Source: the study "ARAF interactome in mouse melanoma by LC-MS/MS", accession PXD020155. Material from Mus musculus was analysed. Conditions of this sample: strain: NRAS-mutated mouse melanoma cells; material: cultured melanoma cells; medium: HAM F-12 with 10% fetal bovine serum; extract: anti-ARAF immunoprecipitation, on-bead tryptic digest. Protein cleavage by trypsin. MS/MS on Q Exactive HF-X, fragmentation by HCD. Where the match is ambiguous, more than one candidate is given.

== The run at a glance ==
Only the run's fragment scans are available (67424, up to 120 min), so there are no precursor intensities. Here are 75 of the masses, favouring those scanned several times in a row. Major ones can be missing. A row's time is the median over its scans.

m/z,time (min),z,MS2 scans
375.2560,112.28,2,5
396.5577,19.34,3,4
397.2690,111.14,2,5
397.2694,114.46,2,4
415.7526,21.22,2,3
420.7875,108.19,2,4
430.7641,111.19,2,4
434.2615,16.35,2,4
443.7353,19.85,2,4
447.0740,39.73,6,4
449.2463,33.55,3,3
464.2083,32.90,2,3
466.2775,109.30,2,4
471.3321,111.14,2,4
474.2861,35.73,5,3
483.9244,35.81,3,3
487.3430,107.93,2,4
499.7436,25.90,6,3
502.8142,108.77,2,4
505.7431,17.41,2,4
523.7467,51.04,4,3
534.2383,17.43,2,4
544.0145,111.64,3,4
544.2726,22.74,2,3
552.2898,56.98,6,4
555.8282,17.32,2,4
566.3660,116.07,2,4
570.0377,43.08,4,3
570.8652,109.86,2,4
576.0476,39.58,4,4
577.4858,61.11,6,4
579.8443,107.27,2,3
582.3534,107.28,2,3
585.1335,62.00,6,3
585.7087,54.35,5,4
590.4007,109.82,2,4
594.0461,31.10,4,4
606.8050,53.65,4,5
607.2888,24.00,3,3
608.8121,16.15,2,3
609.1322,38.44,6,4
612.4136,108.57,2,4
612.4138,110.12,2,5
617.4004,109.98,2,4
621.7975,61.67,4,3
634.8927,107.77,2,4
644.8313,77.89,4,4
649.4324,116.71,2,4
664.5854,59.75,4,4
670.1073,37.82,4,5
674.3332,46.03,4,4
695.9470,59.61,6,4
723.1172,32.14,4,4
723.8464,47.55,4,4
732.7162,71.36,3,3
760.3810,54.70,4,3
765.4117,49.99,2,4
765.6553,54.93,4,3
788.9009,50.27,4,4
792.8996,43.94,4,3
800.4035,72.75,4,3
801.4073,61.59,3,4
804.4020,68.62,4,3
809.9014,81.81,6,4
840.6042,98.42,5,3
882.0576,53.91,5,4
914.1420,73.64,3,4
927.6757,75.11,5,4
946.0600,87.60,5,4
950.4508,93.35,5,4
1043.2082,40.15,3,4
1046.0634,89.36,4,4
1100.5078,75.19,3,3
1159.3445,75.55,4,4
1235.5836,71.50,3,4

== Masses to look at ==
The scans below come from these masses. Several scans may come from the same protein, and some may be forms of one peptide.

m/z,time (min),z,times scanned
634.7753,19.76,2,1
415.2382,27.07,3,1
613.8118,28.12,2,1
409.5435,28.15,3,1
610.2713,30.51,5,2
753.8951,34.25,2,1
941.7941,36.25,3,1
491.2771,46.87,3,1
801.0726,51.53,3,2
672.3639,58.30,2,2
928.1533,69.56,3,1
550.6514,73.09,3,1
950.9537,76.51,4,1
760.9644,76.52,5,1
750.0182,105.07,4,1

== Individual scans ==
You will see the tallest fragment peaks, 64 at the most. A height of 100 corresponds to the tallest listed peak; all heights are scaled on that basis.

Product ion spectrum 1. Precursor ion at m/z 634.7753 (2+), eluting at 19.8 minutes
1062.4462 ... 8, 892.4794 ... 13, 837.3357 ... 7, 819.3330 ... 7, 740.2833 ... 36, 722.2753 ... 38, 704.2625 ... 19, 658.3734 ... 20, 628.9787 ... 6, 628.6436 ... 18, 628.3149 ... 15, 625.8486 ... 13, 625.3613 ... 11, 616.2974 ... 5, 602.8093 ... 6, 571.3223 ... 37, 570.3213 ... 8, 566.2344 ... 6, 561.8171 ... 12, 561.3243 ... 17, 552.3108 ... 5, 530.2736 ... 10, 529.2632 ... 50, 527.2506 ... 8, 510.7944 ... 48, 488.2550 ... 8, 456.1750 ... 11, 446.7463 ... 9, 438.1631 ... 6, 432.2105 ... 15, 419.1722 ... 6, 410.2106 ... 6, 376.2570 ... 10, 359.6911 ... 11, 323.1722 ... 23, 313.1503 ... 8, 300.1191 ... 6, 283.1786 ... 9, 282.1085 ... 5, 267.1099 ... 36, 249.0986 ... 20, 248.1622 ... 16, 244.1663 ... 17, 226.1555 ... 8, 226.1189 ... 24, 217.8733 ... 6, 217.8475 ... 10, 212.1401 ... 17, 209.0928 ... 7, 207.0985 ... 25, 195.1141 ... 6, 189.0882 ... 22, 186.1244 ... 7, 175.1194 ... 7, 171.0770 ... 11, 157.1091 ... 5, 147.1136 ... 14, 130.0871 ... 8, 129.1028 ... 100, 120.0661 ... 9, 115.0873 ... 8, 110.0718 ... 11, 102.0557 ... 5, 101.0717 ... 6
Candidate peptides:
1. EHPDSSSPPQST	0.99
Protein: Selenocysteine insertion sequence-binding protein 2-like (Secisbp2l, Q6A098)
Fragment matches: 529.2632 -> y(5) | 722.2753 -> b(7)-18 | 740.2833 -> b(7) | 267.1099 -> b(2) | 207.0985 -> y(2) | 323.1722 -> internal PPQ | 189.0882 -> y(2)-18 | 249.0986 -> b(2)-18 | 432.2105 -> y(4) | 110.0718 -> imm(H) | 120.0661 -> y(1) | 1062.4462 -> b(10) | 313.1503 -> internal PQS | 819.3330 -> b(8)-18 | 837.3357 -> b(8) | 101.0717 -> imm(Q) | 419.1722 -> b(8)(2+) | 300.1191 -> internal PDS | 566.2344 -> b(11)-18(2+) | 102.0557 -> a(1) | 616.2974 -> y(6) | 282.1085 -> internal PDS-18

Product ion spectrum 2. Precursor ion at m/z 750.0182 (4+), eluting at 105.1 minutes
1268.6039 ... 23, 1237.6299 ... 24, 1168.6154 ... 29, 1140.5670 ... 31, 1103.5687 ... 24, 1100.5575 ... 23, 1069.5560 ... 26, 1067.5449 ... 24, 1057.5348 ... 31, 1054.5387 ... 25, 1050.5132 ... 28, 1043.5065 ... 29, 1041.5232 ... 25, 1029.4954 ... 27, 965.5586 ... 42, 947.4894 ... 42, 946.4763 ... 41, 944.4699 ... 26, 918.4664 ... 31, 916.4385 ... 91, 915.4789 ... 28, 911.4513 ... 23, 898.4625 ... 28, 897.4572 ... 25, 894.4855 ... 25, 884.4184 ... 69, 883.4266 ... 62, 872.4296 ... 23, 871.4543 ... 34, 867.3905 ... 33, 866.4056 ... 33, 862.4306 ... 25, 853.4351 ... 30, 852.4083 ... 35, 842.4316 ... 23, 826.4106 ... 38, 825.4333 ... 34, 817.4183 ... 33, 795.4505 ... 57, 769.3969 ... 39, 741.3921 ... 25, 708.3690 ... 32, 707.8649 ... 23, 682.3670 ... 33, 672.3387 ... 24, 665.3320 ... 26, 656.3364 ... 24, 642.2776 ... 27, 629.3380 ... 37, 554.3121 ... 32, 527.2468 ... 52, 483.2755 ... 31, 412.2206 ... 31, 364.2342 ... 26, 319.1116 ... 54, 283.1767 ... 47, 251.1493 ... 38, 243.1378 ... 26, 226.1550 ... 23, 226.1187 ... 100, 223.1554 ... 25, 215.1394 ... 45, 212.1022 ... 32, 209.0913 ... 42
Candidate peptides: unassigned

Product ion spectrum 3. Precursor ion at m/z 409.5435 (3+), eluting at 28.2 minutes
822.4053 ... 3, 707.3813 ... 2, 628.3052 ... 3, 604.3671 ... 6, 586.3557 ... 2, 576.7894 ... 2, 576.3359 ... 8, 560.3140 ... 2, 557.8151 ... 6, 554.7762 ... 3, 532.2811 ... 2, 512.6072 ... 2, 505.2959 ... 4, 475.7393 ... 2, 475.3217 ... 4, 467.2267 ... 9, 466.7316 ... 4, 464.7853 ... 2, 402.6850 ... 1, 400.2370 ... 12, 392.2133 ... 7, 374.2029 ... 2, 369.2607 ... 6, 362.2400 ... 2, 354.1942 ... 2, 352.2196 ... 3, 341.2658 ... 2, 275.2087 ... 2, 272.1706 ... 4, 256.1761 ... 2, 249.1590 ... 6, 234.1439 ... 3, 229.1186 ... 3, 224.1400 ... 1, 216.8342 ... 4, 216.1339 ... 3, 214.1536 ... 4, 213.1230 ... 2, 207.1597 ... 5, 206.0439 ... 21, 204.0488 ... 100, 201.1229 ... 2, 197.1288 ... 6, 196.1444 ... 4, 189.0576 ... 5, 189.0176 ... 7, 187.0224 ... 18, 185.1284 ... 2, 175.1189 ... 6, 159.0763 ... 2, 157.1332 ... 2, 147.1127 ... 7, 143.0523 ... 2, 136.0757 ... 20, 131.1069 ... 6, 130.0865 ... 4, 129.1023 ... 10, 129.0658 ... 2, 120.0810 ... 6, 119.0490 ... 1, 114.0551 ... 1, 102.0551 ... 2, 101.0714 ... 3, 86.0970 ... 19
Candidate peptides:
1. YIQDFQREK	0.99
Protein: Nucleolar transcription factor 1 (Ubtf, P25976)
Fragment matches: 136.0757 -> imm(Y) | 86.0970 -> imm(L/I) | 129.1023 -> y(1)-18 | 467.2267 -> b(7)-18(2+) | 147.1127 -> y(1) | 249.1590 -> a(2) | 120.0810 -> imm(F) | 466.7316 -> y(7)-18(2+) | 130.0865 -> y(1)-17 | 101.0714 -> imm(Q) | 822.4053 -> y(6) | 475.7393 -> y(7)(2+) | 102.0551 -> imm(E) | 532.2811 -> y(8)(2+) | 707.3813 -> y(5) | 354.1942 -> y(5)(2+) | 560.3140 -> y(4)

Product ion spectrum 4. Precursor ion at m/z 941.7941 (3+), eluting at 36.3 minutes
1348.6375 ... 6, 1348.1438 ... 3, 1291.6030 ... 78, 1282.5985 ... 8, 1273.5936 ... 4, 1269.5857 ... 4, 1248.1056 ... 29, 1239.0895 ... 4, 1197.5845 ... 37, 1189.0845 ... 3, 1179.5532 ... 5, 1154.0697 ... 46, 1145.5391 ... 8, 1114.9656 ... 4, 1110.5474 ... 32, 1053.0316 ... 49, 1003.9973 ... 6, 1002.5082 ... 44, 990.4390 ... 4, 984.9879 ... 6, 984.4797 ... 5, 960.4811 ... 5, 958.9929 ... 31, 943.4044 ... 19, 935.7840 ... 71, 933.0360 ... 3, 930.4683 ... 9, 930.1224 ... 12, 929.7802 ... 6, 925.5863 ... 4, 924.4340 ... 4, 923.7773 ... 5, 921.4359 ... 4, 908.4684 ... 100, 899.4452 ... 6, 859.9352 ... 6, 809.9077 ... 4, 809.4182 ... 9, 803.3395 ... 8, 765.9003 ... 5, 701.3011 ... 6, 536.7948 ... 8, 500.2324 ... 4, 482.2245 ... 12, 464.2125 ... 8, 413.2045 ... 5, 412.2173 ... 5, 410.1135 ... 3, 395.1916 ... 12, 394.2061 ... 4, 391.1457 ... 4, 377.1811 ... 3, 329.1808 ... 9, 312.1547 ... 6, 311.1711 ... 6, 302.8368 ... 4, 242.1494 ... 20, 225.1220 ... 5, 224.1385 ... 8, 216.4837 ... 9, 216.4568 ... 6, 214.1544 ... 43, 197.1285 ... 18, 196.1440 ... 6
Candidate peptides:
1. QLSTSSDTSTPTSSGSQVAASTSQPVRR	0.99
Protein: KAT8 regulatory NSL complex subunit 1 (Kansl1, Q80TG1)
Fragment matches: 908.4684 -> y(18)(2+) | 1291.6030 -> y(26)(2+) | 935.7840 -> prec-18(3+) | 1053.0316 -> y(21)(2+) | 1154.0697 -> y(23)(2+) | 1002.5082 -> y(20)(2+) | 214.1544 -> a(2) | 1197.5845 -> y(24)(2+) | 1110.5474 -> y(22)(2+) | 958.9929 -> y(19)(2+) | 1248.1056 -> y(25)(2+) | 242.1494 -> b(2) | 197.1285 -> internal PV | 809.4182 -> y(16)(2+) | 329.1808 -> b(3) | 1282.5985 -> y(26)-18(2+) | 224.1385 -> b(2)-18 | 803.3395 -> b(8)-17 | 1145.5391 -> y(23)-17(2+) | 536.7948 -> y(10)(2+) | 1348.6375 -> y(27)(2+)+i | 859.9352 -> y(17)(2+) | 311.1711 -> b(3)-18 | 312.1547 -> b(3)-17 | 701.3011 -> b(7)-18 | 765.9003 -> y(15)(2+) | 225.1220 -> b(2)-17 | 412.2173 -> b(4)-18 | 413.2045 -> b(4)-17 | 1239.0895 -> y(25)-18(2+) | 500.2324 -> b(5)-17 | 391.1457 -> internal TSSD | 990.4390 -> b(10)-18 | 1348.1438 -> y(27)(2+)

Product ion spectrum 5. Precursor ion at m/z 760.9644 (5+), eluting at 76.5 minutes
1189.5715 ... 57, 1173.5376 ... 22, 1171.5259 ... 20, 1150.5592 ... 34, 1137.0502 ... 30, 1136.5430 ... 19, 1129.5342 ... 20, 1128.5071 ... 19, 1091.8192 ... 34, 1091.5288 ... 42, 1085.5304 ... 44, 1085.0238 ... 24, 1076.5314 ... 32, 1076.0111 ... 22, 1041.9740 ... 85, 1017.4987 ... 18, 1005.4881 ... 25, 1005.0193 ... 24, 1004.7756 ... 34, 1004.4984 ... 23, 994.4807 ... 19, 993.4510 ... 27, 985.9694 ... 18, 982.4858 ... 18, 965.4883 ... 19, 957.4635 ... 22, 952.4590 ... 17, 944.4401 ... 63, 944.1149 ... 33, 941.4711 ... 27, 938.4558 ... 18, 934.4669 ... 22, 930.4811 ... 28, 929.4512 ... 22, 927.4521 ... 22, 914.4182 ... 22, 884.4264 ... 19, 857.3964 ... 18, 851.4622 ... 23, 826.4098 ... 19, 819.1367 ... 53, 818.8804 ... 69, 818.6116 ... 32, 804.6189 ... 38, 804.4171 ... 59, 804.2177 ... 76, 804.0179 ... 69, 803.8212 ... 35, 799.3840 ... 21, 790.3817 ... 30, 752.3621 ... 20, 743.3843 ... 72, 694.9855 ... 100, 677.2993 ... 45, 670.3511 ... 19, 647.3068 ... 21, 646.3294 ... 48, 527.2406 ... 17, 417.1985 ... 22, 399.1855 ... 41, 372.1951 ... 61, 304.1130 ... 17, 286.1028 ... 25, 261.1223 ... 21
Candidate peptides:
1. ISESIPYLKEGIESGDPGTDDGRFYFHLGDAMQR	0.90
Protein: Aspartyl/asparaginyl beta-hydroxylase (Asph, Q8BSY0)
Fragment matches: 694.9855 -> y(18)(3+) | 1041.9740 -> y(18)(2+) | 677.2993 -> y(6) | 399.1855 -> b(4)-18 | 790.3817 -> y(7) | 993.4510 -> y(17)(2+) | 286.1028 -> internal SES-18 | 417.1985 -> b(4) | 927.4521 -> y(8) | 914.4182 -> y(15)(2+) | 799.3840 -> y(13)(2+) | 1171.5259 -> y(21)(2+) | 304.1130 -> internal SES

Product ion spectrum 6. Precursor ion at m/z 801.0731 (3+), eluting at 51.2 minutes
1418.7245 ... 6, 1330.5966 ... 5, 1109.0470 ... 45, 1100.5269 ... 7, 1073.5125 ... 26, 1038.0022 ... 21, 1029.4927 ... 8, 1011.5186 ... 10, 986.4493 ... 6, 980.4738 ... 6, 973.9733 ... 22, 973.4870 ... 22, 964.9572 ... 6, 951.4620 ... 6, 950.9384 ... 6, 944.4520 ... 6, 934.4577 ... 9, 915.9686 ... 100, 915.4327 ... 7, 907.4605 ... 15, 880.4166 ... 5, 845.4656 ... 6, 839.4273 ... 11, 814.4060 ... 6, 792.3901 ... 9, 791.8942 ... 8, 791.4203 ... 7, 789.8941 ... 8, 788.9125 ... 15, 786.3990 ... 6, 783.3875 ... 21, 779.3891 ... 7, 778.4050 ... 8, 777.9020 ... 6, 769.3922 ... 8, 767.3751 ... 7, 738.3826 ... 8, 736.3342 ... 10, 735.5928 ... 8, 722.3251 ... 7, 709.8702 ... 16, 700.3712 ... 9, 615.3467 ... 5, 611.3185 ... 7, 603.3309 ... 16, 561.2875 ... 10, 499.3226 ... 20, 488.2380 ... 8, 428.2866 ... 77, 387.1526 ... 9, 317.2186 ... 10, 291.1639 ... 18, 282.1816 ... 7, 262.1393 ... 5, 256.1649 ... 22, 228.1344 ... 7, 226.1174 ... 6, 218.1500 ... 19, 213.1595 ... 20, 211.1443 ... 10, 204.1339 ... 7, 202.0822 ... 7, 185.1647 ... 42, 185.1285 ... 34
Candidate peptides:
1. AIAAEDPSLDFRNNPTKEDLGK	0.90
Protein: KAT8 regulatory NSL complex subunit 1 (Kansl1, Q80TG1)
Fragment matches: 915.9686 -> y(16)(2+) | 1109.0470 -> y(20)(2+) | 185.1285 -> b(2) | 1073.5125 -> y(19)(2+) | 256.1649 -> b(3) | 973.4870 -> y(17)(2+) | 1038.0022 -> y(18)(2+) | 709.8702 -> y(12)(2+) | 907.4605 -> y(16)-17(2+) | 317.2186 -> y(3) | 561.2875 -> y(5) | 387.1526 -> internal AAED | 1029.4927 -> y(18)-17(2+) | 204.1339 -> y(2) | 1100.5269 -> y(20)-17(2+) | 767.3751 -> y(13)(2+) | 1418.7245 -> y(12) | 964.9572 -> y(17)-17(2+)

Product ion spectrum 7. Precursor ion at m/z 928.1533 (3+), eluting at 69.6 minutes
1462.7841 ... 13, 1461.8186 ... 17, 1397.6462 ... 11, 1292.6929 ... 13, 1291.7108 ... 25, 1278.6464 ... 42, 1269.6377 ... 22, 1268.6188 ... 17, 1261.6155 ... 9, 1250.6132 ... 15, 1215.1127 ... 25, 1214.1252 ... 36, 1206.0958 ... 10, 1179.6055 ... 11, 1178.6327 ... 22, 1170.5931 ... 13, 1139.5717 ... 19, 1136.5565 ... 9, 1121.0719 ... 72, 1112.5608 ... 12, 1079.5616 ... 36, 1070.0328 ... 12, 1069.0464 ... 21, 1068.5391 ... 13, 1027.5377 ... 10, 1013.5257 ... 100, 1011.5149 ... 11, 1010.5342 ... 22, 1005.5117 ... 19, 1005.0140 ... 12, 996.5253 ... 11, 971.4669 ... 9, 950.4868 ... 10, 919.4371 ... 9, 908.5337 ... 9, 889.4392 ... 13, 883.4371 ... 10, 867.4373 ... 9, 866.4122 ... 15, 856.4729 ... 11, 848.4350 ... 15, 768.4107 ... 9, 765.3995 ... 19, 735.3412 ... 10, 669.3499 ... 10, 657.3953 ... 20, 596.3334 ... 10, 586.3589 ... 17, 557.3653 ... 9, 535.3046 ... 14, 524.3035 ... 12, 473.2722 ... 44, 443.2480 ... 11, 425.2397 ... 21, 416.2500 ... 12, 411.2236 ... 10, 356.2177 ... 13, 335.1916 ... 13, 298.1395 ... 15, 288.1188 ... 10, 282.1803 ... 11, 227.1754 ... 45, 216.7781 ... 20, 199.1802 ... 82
Candidate peptides:
1. LIESVSQPSENHGILVSNITESLSTK	0.90
Protein: KAT8 regulatory NSL complex subunit 1 (Kansl1, Q80TG1)
Fragment matches: 1013.5257 -> y(19)(2+) | 199.1802 -> a(2) | 1121.0719 -> y(21)(2+) | 227.1754 -> b(2) | 1278.6464 -> y(24)(2+) | 1079.5616 -> y(10) | 1214.1252 -> y(23)(2+) | 1291.7108 -> y(12) | 1269.6377 -> y(24)-18(2+) | 1178.6327 -> y(11) | 1069.0464 -> y(20)-17(2+) | 425.2397 -> b(4)-18 | 765.3995 -> y(7) | 1005.5117 -> y(19)-17(2+)+i | 1461.8186 -> y(14) | 535.3046 -> y(5) | 1170.5931 -> y(22)(2+) | 335.1916 -> y(3) | 1068.5391 -> y(20)-18(2+) | 356.2177 -> b(3) | 524.3035 -> b(5)-18 | 1112.5608 -> y(21)-17(2+) | 1005.0140 -> y(19)-17(2+) | 443.2480 -> b(4)

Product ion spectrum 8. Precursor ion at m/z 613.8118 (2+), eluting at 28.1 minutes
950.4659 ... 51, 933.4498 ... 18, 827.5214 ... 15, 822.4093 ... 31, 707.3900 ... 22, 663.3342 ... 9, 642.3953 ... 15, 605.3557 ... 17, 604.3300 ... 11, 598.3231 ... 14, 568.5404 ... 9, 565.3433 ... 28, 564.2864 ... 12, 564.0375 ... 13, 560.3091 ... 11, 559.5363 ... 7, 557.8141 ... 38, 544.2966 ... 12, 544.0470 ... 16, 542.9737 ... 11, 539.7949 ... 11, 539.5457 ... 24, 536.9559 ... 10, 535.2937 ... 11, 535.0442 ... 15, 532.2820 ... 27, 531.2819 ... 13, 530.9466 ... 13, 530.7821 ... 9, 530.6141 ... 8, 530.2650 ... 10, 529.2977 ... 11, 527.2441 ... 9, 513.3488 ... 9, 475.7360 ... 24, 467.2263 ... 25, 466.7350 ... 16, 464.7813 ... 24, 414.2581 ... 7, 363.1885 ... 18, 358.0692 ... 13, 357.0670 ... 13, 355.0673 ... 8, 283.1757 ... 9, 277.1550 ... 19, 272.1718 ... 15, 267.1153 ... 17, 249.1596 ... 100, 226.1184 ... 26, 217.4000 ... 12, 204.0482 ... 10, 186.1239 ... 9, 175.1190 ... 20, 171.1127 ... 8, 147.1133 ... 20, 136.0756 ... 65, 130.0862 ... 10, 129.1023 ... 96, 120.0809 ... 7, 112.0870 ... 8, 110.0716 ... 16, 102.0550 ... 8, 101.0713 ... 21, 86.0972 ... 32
Same neutral mass as scan 3, in a different charge state and at about the same time. The peaks in common include scan 3's y(1), y(4), y(5), y(6), y(7)(2+) and y(8)(2+).
Candidate peptides:
1. YIQDFQREK	0.99
Protein: Nucleolar transcription factor 1 (Ubtf, P25976)
Fragment matches: 249.1596 -> a(2) | 129.1023 -> y(1)-18 | 136.0756 -> imm(Y) | 950.4659 -> y(7) | 86.0972 -> imm(L/I) | 822.4093 -> y(6) | 532.2820 -> y(8)(2+) | 467.2263 -> b(7)-18(2+) | 475.7360 -> y(7)(2+) | 707.3900 -> y(5) | 101.0713 -> imm(Q) | 147.1133 -> y(1) | 277.1550 -> b(2) | 933.4498 -> b(7)-18 | 466.7350 -> y(7)-18(2+) | 560.3091 -> y(4) | 130.0862 -> y(1)-17 | 102.0550 -> imm(E) | 112.0870 -> imm(R-17) | 120.0809 -> imm(F)

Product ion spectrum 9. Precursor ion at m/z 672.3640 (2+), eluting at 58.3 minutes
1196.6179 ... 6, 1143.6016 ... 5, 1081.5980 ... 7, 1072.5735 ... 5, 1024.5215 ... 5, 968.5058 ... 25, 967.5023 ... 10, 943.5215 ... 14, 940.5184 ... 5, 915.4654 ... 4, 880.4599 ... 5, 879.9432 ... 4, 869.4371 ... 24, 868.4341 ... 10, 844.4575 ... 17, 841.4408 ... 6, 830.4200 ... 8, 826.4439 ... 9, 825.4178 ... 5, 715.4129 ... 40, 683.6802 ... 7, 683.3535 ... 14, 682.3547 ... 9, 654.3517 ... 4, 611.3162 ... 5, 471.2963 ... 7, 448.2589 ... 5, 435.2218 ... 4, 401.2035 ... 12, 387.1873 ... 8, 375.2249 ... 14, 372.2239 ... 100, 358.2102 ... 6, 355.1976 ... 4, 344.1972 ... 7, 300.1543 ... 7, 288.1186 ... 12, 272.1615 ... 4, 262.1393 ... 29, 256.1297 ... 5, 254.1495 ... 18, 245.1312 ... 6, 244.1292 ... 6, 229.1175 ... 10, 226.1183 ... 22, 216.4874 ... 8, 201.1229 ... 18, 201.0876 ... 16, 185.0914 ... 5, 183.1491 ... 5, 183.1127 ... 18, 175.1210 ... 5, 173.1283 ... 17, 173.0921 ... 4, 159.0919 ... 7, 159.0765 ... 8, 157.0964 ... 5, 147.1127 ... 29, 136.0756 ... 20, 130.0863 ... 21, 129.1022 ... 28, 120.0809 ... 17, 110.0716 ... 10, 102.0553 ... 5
Candidate peptides:
1. LSAEVEPFVPQK	0.99
Protein: Selenocysteine insertion sequence-binding protein 2-like (Secisbp2l, Q6A098)
Fragment matches: 372.2239 -> y(3) | 715.4129 -> y(6) | 147.1127 -> y(1) | 129.1022 -> y(1)-18 | 226.1183 -> internal PQ | 130.0863 -> y(1)-17 | 201.1229 -> b(2) | 254.1495 -> b(3)-18 | 183.1127 -> b(2)-18 | 173.1283 -> a(2) | 120.0809 -> imm(F) | 844.4575 -> y(7) | 201.0876 -> internal AE | 943.5215 -> y(8) | 401.2035 -> b(4) | 288.1186 -> internal SAE | 229.1175 -> internal EV | 826.4439 -> y(7)-18 | 387.1873 -> internal SAEV | 159.0765 -> internal SA | 471.2963 -> y(4) | 344.1972 -> internal PFV | 300.1543 -> internal AEV | 358.2102 -> y(6)(2+) | 1072.5735 -> y(9) | 102.0553 -> imm(E) | 1143.6016 -> y(10) | 272.1615 -> b(3) | 355.1976 -> y(3)-17 | 173.0921 -> internal AE-28

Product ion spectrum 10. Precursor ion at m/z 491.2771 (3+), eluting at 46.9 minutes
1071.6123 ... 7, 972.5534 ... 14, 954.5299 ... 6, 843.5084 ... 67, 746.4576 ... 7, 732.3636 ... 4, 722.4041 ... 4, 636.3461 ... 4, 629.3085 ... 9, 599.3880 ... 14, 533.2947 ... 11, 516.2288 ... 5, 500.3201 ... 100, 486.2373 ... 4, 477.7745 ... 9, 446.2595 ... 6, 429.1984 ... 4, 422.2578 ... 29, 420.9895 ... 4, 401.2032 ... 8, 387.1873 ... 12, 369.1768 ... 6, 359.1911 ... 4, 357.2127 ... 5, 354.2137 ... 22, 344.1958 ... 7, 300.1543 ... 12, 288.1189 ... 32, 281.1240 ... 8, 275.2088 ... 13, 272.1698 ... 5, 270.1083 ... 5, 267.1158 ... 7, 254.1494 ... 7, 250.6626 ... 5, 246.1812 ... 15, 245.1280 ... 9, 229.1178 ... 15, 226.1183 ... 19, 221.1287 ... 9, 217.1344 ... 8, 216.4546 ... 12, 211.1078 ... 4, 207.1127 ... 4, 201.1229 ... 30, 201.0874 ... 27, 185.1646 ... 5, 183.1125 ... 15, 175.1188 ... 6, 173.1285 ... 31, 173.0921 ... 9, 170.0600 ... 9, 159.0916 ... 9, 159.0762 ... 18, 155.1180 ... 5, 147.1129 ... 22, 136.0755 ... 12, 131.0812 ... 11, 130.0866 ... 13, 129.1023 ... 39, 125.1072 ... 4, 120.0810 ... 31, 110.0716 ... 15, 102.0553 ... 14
Relative to scan 9, this peptide measures about 128.10 Da heavier. The peaks in common include scan 9's b(2), b(4) and y(1). Moved by the same mass, divided by the ion's charge: scan 9's y(3) to 500.3201 (y(4) here), y(4) to 599.3880 (y(5) here), y(6) to 843.5084 (y(7) here), y(6)(2+) to 422.2578 (y(7)(2+) here), y(7) to 972.5534 (y(8) here).
Candidate peptides:
1. LSAEVEPFVPQKK	0.99
Protein: Selenocysteine insertion sequence-binding protein 2-like (Secisbp2l, Q6A098)
Fragment matches: 500.3201 -> y(4) | 843.5084 -> y(7) | 129.1023 -> y(1)-18 | 288.1189 -> internal SAE | 173.1285 -> a(2) | 120.0810 -> imm(F) | 201.1229 -> b(2) | 422.2578 -> y(7)(2+) | 201.0874 -> internal AE | 354.2137 -> internal PQK | 147.1129 -> y(1) | 226.1183 -> internal PQ | 159.0762 -> internal SA | 183.1125 -> b(2)-18 | 229.1178 -> internal EV | 102.0553 -> imm(E) | 599.3880 -> y(5) | 972.5534 -> y(8) | 130.0866 -> y(1)-17 | 275.2088 -> y(2) | 300.1543 -> internal AEV | 387.1873 -> internal SAEV | 131.0812 -> internal SA-28 | 477.7745 -> y(8)-18(2+) | 629.3085 -> b(6) | 245.1280 -> internal PF | 173.0921 -> internal AE-28 | 401.2032 -> b(4) | 217.1344 -> internal PF-28 | 746.4576 -> y(6) | 344.1958 -> internal PFV | 1071.6123 -> y(9) | 254.1494 -> b(3)-18 | 954.5299 -> y(8)-18 | 250.6626 -> y(4)(2+) | 270.1083 -> internal SAE-18 | 211.1078 -> internal EV-18 | 429.1984 -> internal AEVE | 636.3461 -> y(11)(2+)

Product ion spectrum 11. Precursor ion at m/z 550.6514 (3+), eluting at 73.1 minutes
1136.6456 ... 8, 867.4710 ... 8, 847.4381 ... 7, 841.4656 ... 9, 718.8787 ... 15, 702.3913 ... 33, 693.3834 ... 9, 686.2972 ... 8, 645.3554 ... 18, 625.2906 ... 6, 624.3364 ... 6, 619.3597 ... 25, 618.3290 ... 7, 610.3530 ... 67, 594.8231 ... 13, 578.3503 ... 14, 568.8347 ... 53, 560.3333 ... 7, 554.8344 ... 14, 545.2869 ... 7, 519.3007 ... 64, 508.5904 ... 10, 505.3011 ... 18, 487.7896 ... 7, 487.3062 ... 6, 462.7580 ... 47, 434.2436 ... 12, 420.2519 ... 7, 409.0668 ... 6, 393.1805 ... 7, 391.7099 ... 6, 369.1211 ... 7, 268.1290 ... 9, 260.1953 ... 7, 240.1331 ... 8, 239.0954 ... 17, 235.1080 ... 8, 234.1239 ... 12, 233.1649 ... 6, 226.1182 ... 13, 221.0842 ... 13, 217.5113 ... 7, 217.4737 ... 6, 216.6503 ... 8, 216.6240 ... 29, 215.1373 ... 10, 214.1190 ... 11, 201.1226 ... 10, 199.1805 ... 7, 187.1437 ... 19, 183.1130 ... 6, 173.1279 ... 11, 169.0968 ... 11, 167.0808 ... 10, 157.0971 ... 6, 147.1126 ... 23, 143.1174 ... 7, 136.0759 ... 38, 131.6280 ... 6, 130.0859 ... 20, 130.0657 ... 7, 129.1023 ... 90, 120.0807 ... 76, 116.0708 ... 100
Candidate peptides:
1. RLSLM(+15.99)LHGLVTPSLP	0.90
Protein: Enhancer of mRNA-decapping protein 4 (Edc4, G5E896)
Fragment matches: 116.0708 -> y(1) | 610.3530 -> b(11)-18(2+) | 519.3007 -> b(9)(2+) | 568.8347 -> b(10)(2+) | 462.7580 -> b(8)(2+) | 702.3913 -> b(13)-18(2+) | 619.3597 -> b(11)(2+) | 434.2436 -> b(7)(2+)

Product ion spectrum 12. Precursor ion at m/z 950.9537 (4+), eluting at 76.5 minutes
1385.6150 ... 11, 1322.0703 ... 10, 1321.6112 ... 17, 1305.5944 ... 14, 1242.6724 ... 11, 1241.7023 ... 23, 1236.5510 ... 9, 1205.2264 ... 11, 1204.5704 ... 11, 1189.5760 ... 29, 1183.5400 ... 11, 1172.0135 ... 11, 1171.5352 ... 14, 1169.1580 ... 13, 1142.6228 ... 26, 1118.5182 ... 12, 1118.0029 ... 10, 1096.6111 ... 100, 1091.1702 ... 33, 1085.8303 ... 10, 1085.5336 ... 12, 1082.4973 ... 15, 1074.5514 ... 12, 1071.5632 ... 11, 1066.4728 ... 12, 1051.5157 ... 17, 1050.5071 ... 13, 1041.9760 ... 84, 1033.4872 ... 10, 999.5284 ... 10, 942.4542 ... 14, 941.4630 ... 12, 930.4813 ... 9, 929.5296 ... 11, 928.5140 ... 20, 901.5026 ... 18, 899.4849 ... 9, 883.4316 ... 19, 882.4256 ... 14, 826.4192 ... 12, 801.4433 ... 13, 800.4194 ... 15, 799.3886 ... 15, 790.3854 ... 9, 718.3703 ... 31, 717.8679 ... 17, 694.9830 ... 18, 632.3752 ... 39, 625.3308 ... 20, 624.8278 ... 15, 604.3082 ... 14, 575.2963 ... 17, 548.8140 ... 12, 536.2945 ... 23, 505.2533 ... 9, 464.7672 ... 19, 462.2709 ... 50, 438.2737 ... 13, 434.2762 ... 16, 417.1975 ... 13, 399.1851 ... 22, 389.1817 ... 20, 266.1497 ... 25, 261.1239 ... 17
Same neutral mass as scan 5, at another charge and at about the same time. Shared peaks include that scan's b(4), y(13)(2+), y(18)(2+), y(18)(3+) and y(21)(2+).
Candidate peptides:
1. ISESIPYLKEGIESGDPGTDDGRFYFHLGDAMQR	0.60
Protein: Aspartyl/asparaginyl beta-hydroxylase (Asph, Q8BSY0), if the peptide is right
Fragment matches: 1041.9760 -> y(18)(2+) | 1091.1702 -> y(29)(3+) | 1142.6228 -> b(10)-18 | 399.1851 -> b(4)-18 | 694.9830 -> y(18)(3+) | 799.3886 -> y(13)(2+) | 1171.5352 -> y(21)(2+) | 417.1975 -> b(4) | 1385.6150 -> y(25)(2+) | 505.2533 -> y(4) | 790.3854 -> b(7)

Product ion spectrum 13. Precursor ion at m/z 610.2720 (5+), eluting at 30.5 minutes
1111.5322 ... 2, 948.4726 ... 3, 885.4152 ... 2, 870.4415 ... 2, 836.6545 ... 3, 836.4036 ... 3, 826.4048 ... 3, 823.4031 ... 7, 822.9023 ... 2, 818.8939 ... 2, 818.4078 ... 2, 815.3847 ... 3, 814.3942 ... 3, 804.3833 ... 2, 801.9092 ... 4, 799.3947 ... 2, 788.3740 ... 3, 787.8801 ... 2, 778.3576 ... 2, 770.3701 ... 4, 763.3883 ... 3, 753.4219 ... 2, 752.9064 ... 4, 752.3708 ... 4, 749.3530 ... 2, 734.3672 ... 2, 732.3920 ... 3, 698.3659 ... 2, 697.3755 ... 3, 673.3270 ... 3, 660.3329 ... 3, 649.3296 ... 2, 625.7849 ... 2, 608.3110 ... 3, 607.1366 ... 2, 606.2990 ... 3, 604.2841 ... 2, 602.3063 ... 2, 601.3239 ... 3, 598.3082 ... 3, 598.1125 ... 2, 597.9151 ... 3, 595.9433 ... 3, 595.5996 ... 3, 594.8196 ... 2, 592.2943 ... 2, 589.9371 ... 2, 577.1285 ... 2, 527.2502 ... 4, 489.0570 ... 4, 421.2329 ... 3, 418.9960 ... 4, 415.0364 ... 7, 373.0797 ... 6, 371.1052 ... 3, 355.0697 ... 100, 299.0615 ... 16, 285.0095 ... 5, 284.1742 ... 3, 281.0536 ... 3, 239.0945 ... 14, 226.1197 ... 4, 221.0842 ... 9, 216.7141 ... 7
Candidate peptides: not identified

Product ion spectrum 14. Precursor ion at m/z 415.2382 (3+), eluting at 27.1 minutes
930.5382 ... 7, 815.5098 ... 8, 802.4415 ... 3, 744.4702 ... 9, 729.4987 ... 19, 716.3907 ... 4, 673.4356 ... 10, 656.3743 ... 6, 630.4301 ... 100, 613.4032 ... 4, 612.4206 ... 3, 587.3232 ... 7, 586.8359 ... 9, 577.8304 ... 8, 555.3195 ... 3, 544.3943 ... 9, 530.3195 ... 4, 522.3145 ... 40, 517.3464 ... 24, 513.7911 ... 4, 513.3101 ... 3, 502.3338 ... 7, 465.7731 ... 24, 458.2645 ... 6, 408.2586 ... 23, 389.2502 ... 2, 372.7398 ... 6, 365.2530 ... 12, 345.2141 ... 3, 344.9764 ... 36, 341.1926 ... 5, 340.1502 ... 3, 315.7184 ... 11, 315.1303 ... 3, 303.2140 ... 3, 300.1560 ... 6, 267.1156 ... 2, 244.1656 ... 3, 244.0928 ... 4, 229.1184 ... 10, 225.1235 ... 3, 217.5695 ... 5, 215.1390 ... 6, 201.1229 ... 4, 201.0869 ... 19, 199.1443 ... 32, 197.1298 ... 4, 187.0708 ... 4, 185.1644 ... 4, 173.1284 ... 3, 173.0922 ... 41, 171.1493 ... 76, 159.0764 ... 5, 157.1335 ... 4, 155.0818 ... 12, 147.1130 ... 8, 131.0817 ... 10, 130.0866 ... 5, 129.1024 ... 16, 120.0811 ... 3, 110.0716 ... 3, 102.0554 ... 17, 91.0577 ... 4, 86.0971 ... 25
Candidate peptides:
1. AELDAAEKLRK	0.99
Protein: Aspartyl/asparaginyl beta-hydroxylase (Asph, Q8BSY0)
Fragment matches: 173.0922 -> a(2) | 522.3145 -> y(9)(2+) | 86.0971 -> imm(L/I) | 465.7731 -> y(8)(2+) | 408.2586 -> y(7)(2+) | 201.0869 -> b(2) | 102.0554 -> imm(E) | 129.1024 -> y(1)-18 | 673.4356 -> y(5) | 586.8359 -> y(10)(2+) | 544.3943 -> y(4) | 744.4702 -> y(6) | 577.8304 -> y(10)-18(2+) | 815.5098 -> y(7) | 147.1130 -> y(1) | 930.5382 -> y(8) | 372.7398 -> y(6)(2+) | 300.1560 -> internal LDA | 130.0866 -> y(1)-17 | 513.3101 -> y(9)-18(2+) | 303.2140 -> y(2)

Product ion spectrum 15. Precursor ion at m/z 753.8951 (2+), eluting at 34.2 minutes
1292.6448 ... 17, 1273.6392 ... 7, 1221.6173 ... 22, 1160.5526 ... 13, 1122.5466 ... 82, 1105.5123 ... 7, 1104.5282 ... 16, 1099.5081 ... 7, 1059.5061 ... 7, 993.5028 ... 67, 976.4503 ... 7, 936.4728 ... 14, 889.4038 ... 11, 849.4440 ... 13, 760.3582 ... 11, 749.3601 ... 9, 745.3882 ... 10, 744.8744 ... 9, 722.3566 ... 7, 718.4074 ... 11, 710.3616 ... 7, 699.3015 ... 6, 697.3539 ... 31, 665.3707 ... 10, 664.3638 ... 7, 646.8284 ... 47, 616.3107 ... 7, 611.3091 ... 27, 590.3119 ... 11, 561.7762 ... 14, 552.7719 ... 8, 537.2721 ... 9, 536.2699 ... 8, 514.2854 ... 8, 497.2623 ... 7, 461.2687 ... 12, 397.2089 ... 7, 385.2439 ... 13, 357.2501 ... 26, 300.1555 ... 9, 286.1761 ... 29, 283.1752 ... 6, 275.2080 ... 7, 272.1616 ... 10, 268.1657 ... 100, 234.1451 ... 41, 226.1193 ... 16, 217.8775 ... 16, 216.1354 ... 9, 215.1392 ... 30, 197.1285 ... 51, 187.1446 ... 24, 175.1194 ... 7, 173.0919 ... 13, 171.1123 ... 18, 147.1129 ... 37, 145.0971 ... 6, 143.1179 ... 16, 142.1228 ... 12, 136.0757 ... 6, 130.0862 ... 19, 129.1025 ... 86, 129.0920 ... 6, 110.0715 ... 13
Candidate peptides:
1. LTAVEGSMKENISK	0.99
Protein: Enhancer of mRNA-decapping protein 4 (Edc4, G5E896)
Fragment matches: 268.1657 -> b(3)-18 | 129.1025 -> y(1)-18 | 1122.5466 -> y(10) | 993.5028 -> y(9) | 197.1285 -> b(2)-18 | 646.8284 -> y(12)(2+) | 234.1451 -> y(2) | 147.1129 -> y(1) | 697.3539 -> y(13)(2+) | 215.1392 -> b(2) | 286.1761 -> b(3) | 611.3091 -> y(11)(2+) | 357.2501 -> a(4) | 187.1446 -> a(2) | 1221.6173 -> y(11) | 130.0862 -> y(1)-17 | 171.1123 -> internal AV | 1292.6448 -> y(12) | 1104.5282 -> y(10)-18 | 143.1179 -> internal AV-28 | 936.4728 -> y(8) | 561.7762 -> y(10)(2+) | 849.4440 -> y(7) | 173.0919 -> internal TA | 1160.5526 -> b(11) | 385.2439 -> b(4) | 461.2687 -> y(4) | 718.4074 -> y(6) | 590.3119 -> y(5) | 745.3882 -> prec-17(2+) | 272.1616 -> internal TAV | 300.1555 -> internal AVE | 216.1354 -> y(2)-18 | 552.7719 -> y(10)-18(2+) | 514.2854 -> b(5) | 1273.6392 -> b(12) | 1105.5123 -> y(10)-17 | 497.2623 -> y(9)(2+) | 145.0971 -> internal TA-28

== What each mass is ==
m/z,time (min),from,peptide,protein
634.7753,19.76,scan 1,EHPDSSSPPQST,Secisbp2l
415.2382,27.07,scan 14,AELDAAEKLRK,Asph
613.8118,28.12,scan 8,YIQDFQREK,Ubtf
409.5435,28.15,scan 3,YIQDFQREK,Ubtf
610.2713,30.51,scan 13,unassigned,-
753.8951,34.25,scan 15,LTAVEGSMKENISK,Edc4
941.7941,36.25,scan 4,QLSTSSDTSTPTSSGSQVAASTSQPVRR,Kansl1
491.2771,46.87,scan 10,LSAEVEPFVPQKK,Secisbp2l
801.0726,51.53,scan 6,AIAAEDPSLDFRNNPTKEDLGK,Kansl1
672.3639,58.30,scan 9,LSAEVEPFVPQK,Secisbp2l
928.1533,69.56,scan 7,LIESVSQPSENHGILVSNITESLSTK,Kansl1
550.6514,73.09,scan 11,RLSLM(+15.99)LHGLVTPSLP,Edc4
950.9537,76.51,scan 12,ISESIPYLKEGIESGDPGTDDGRFYFHLGDAMQR (uncertain),"Asph, if the peptide is right"
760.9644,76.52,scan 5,ISESIPYLKEGIESGDPGTDDGRFYFHLGDAMQR,Asph
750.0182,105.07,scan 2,unassigned,-

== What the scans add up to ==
- Scans 1, 9 and 10: 3 peptides of Selenocysteine insertion sequence-binding protein 2-like (Secisbp2l, Q6A098). These scans cover residues 12-24 and 1075-1086 of its 1086 residues.
- Scans 4, 6 and 7: 3 peptides of KAT8 regulatory NSL complex subunit 1 (Kansl1, Q80TG1). These scans cover residues 53-74, 510-535 and 757-784 of its 1036 residues.
- Scans 5 and 14: 2 peptides of Aspartyl/asparaginyl beta-hydroxylase (Asph, Q8BSY0). These scans cover residues 326-336 and 487-520 of its 741 residues. Scan 12 may belong here too.
- Scans 11 and 15: 2 peptides of Enhancer of mRNA-decapping protein 4 (Edc4, G5E896). These scans cover residues 1079-1092 and 1392-1406 of its 1406 residues.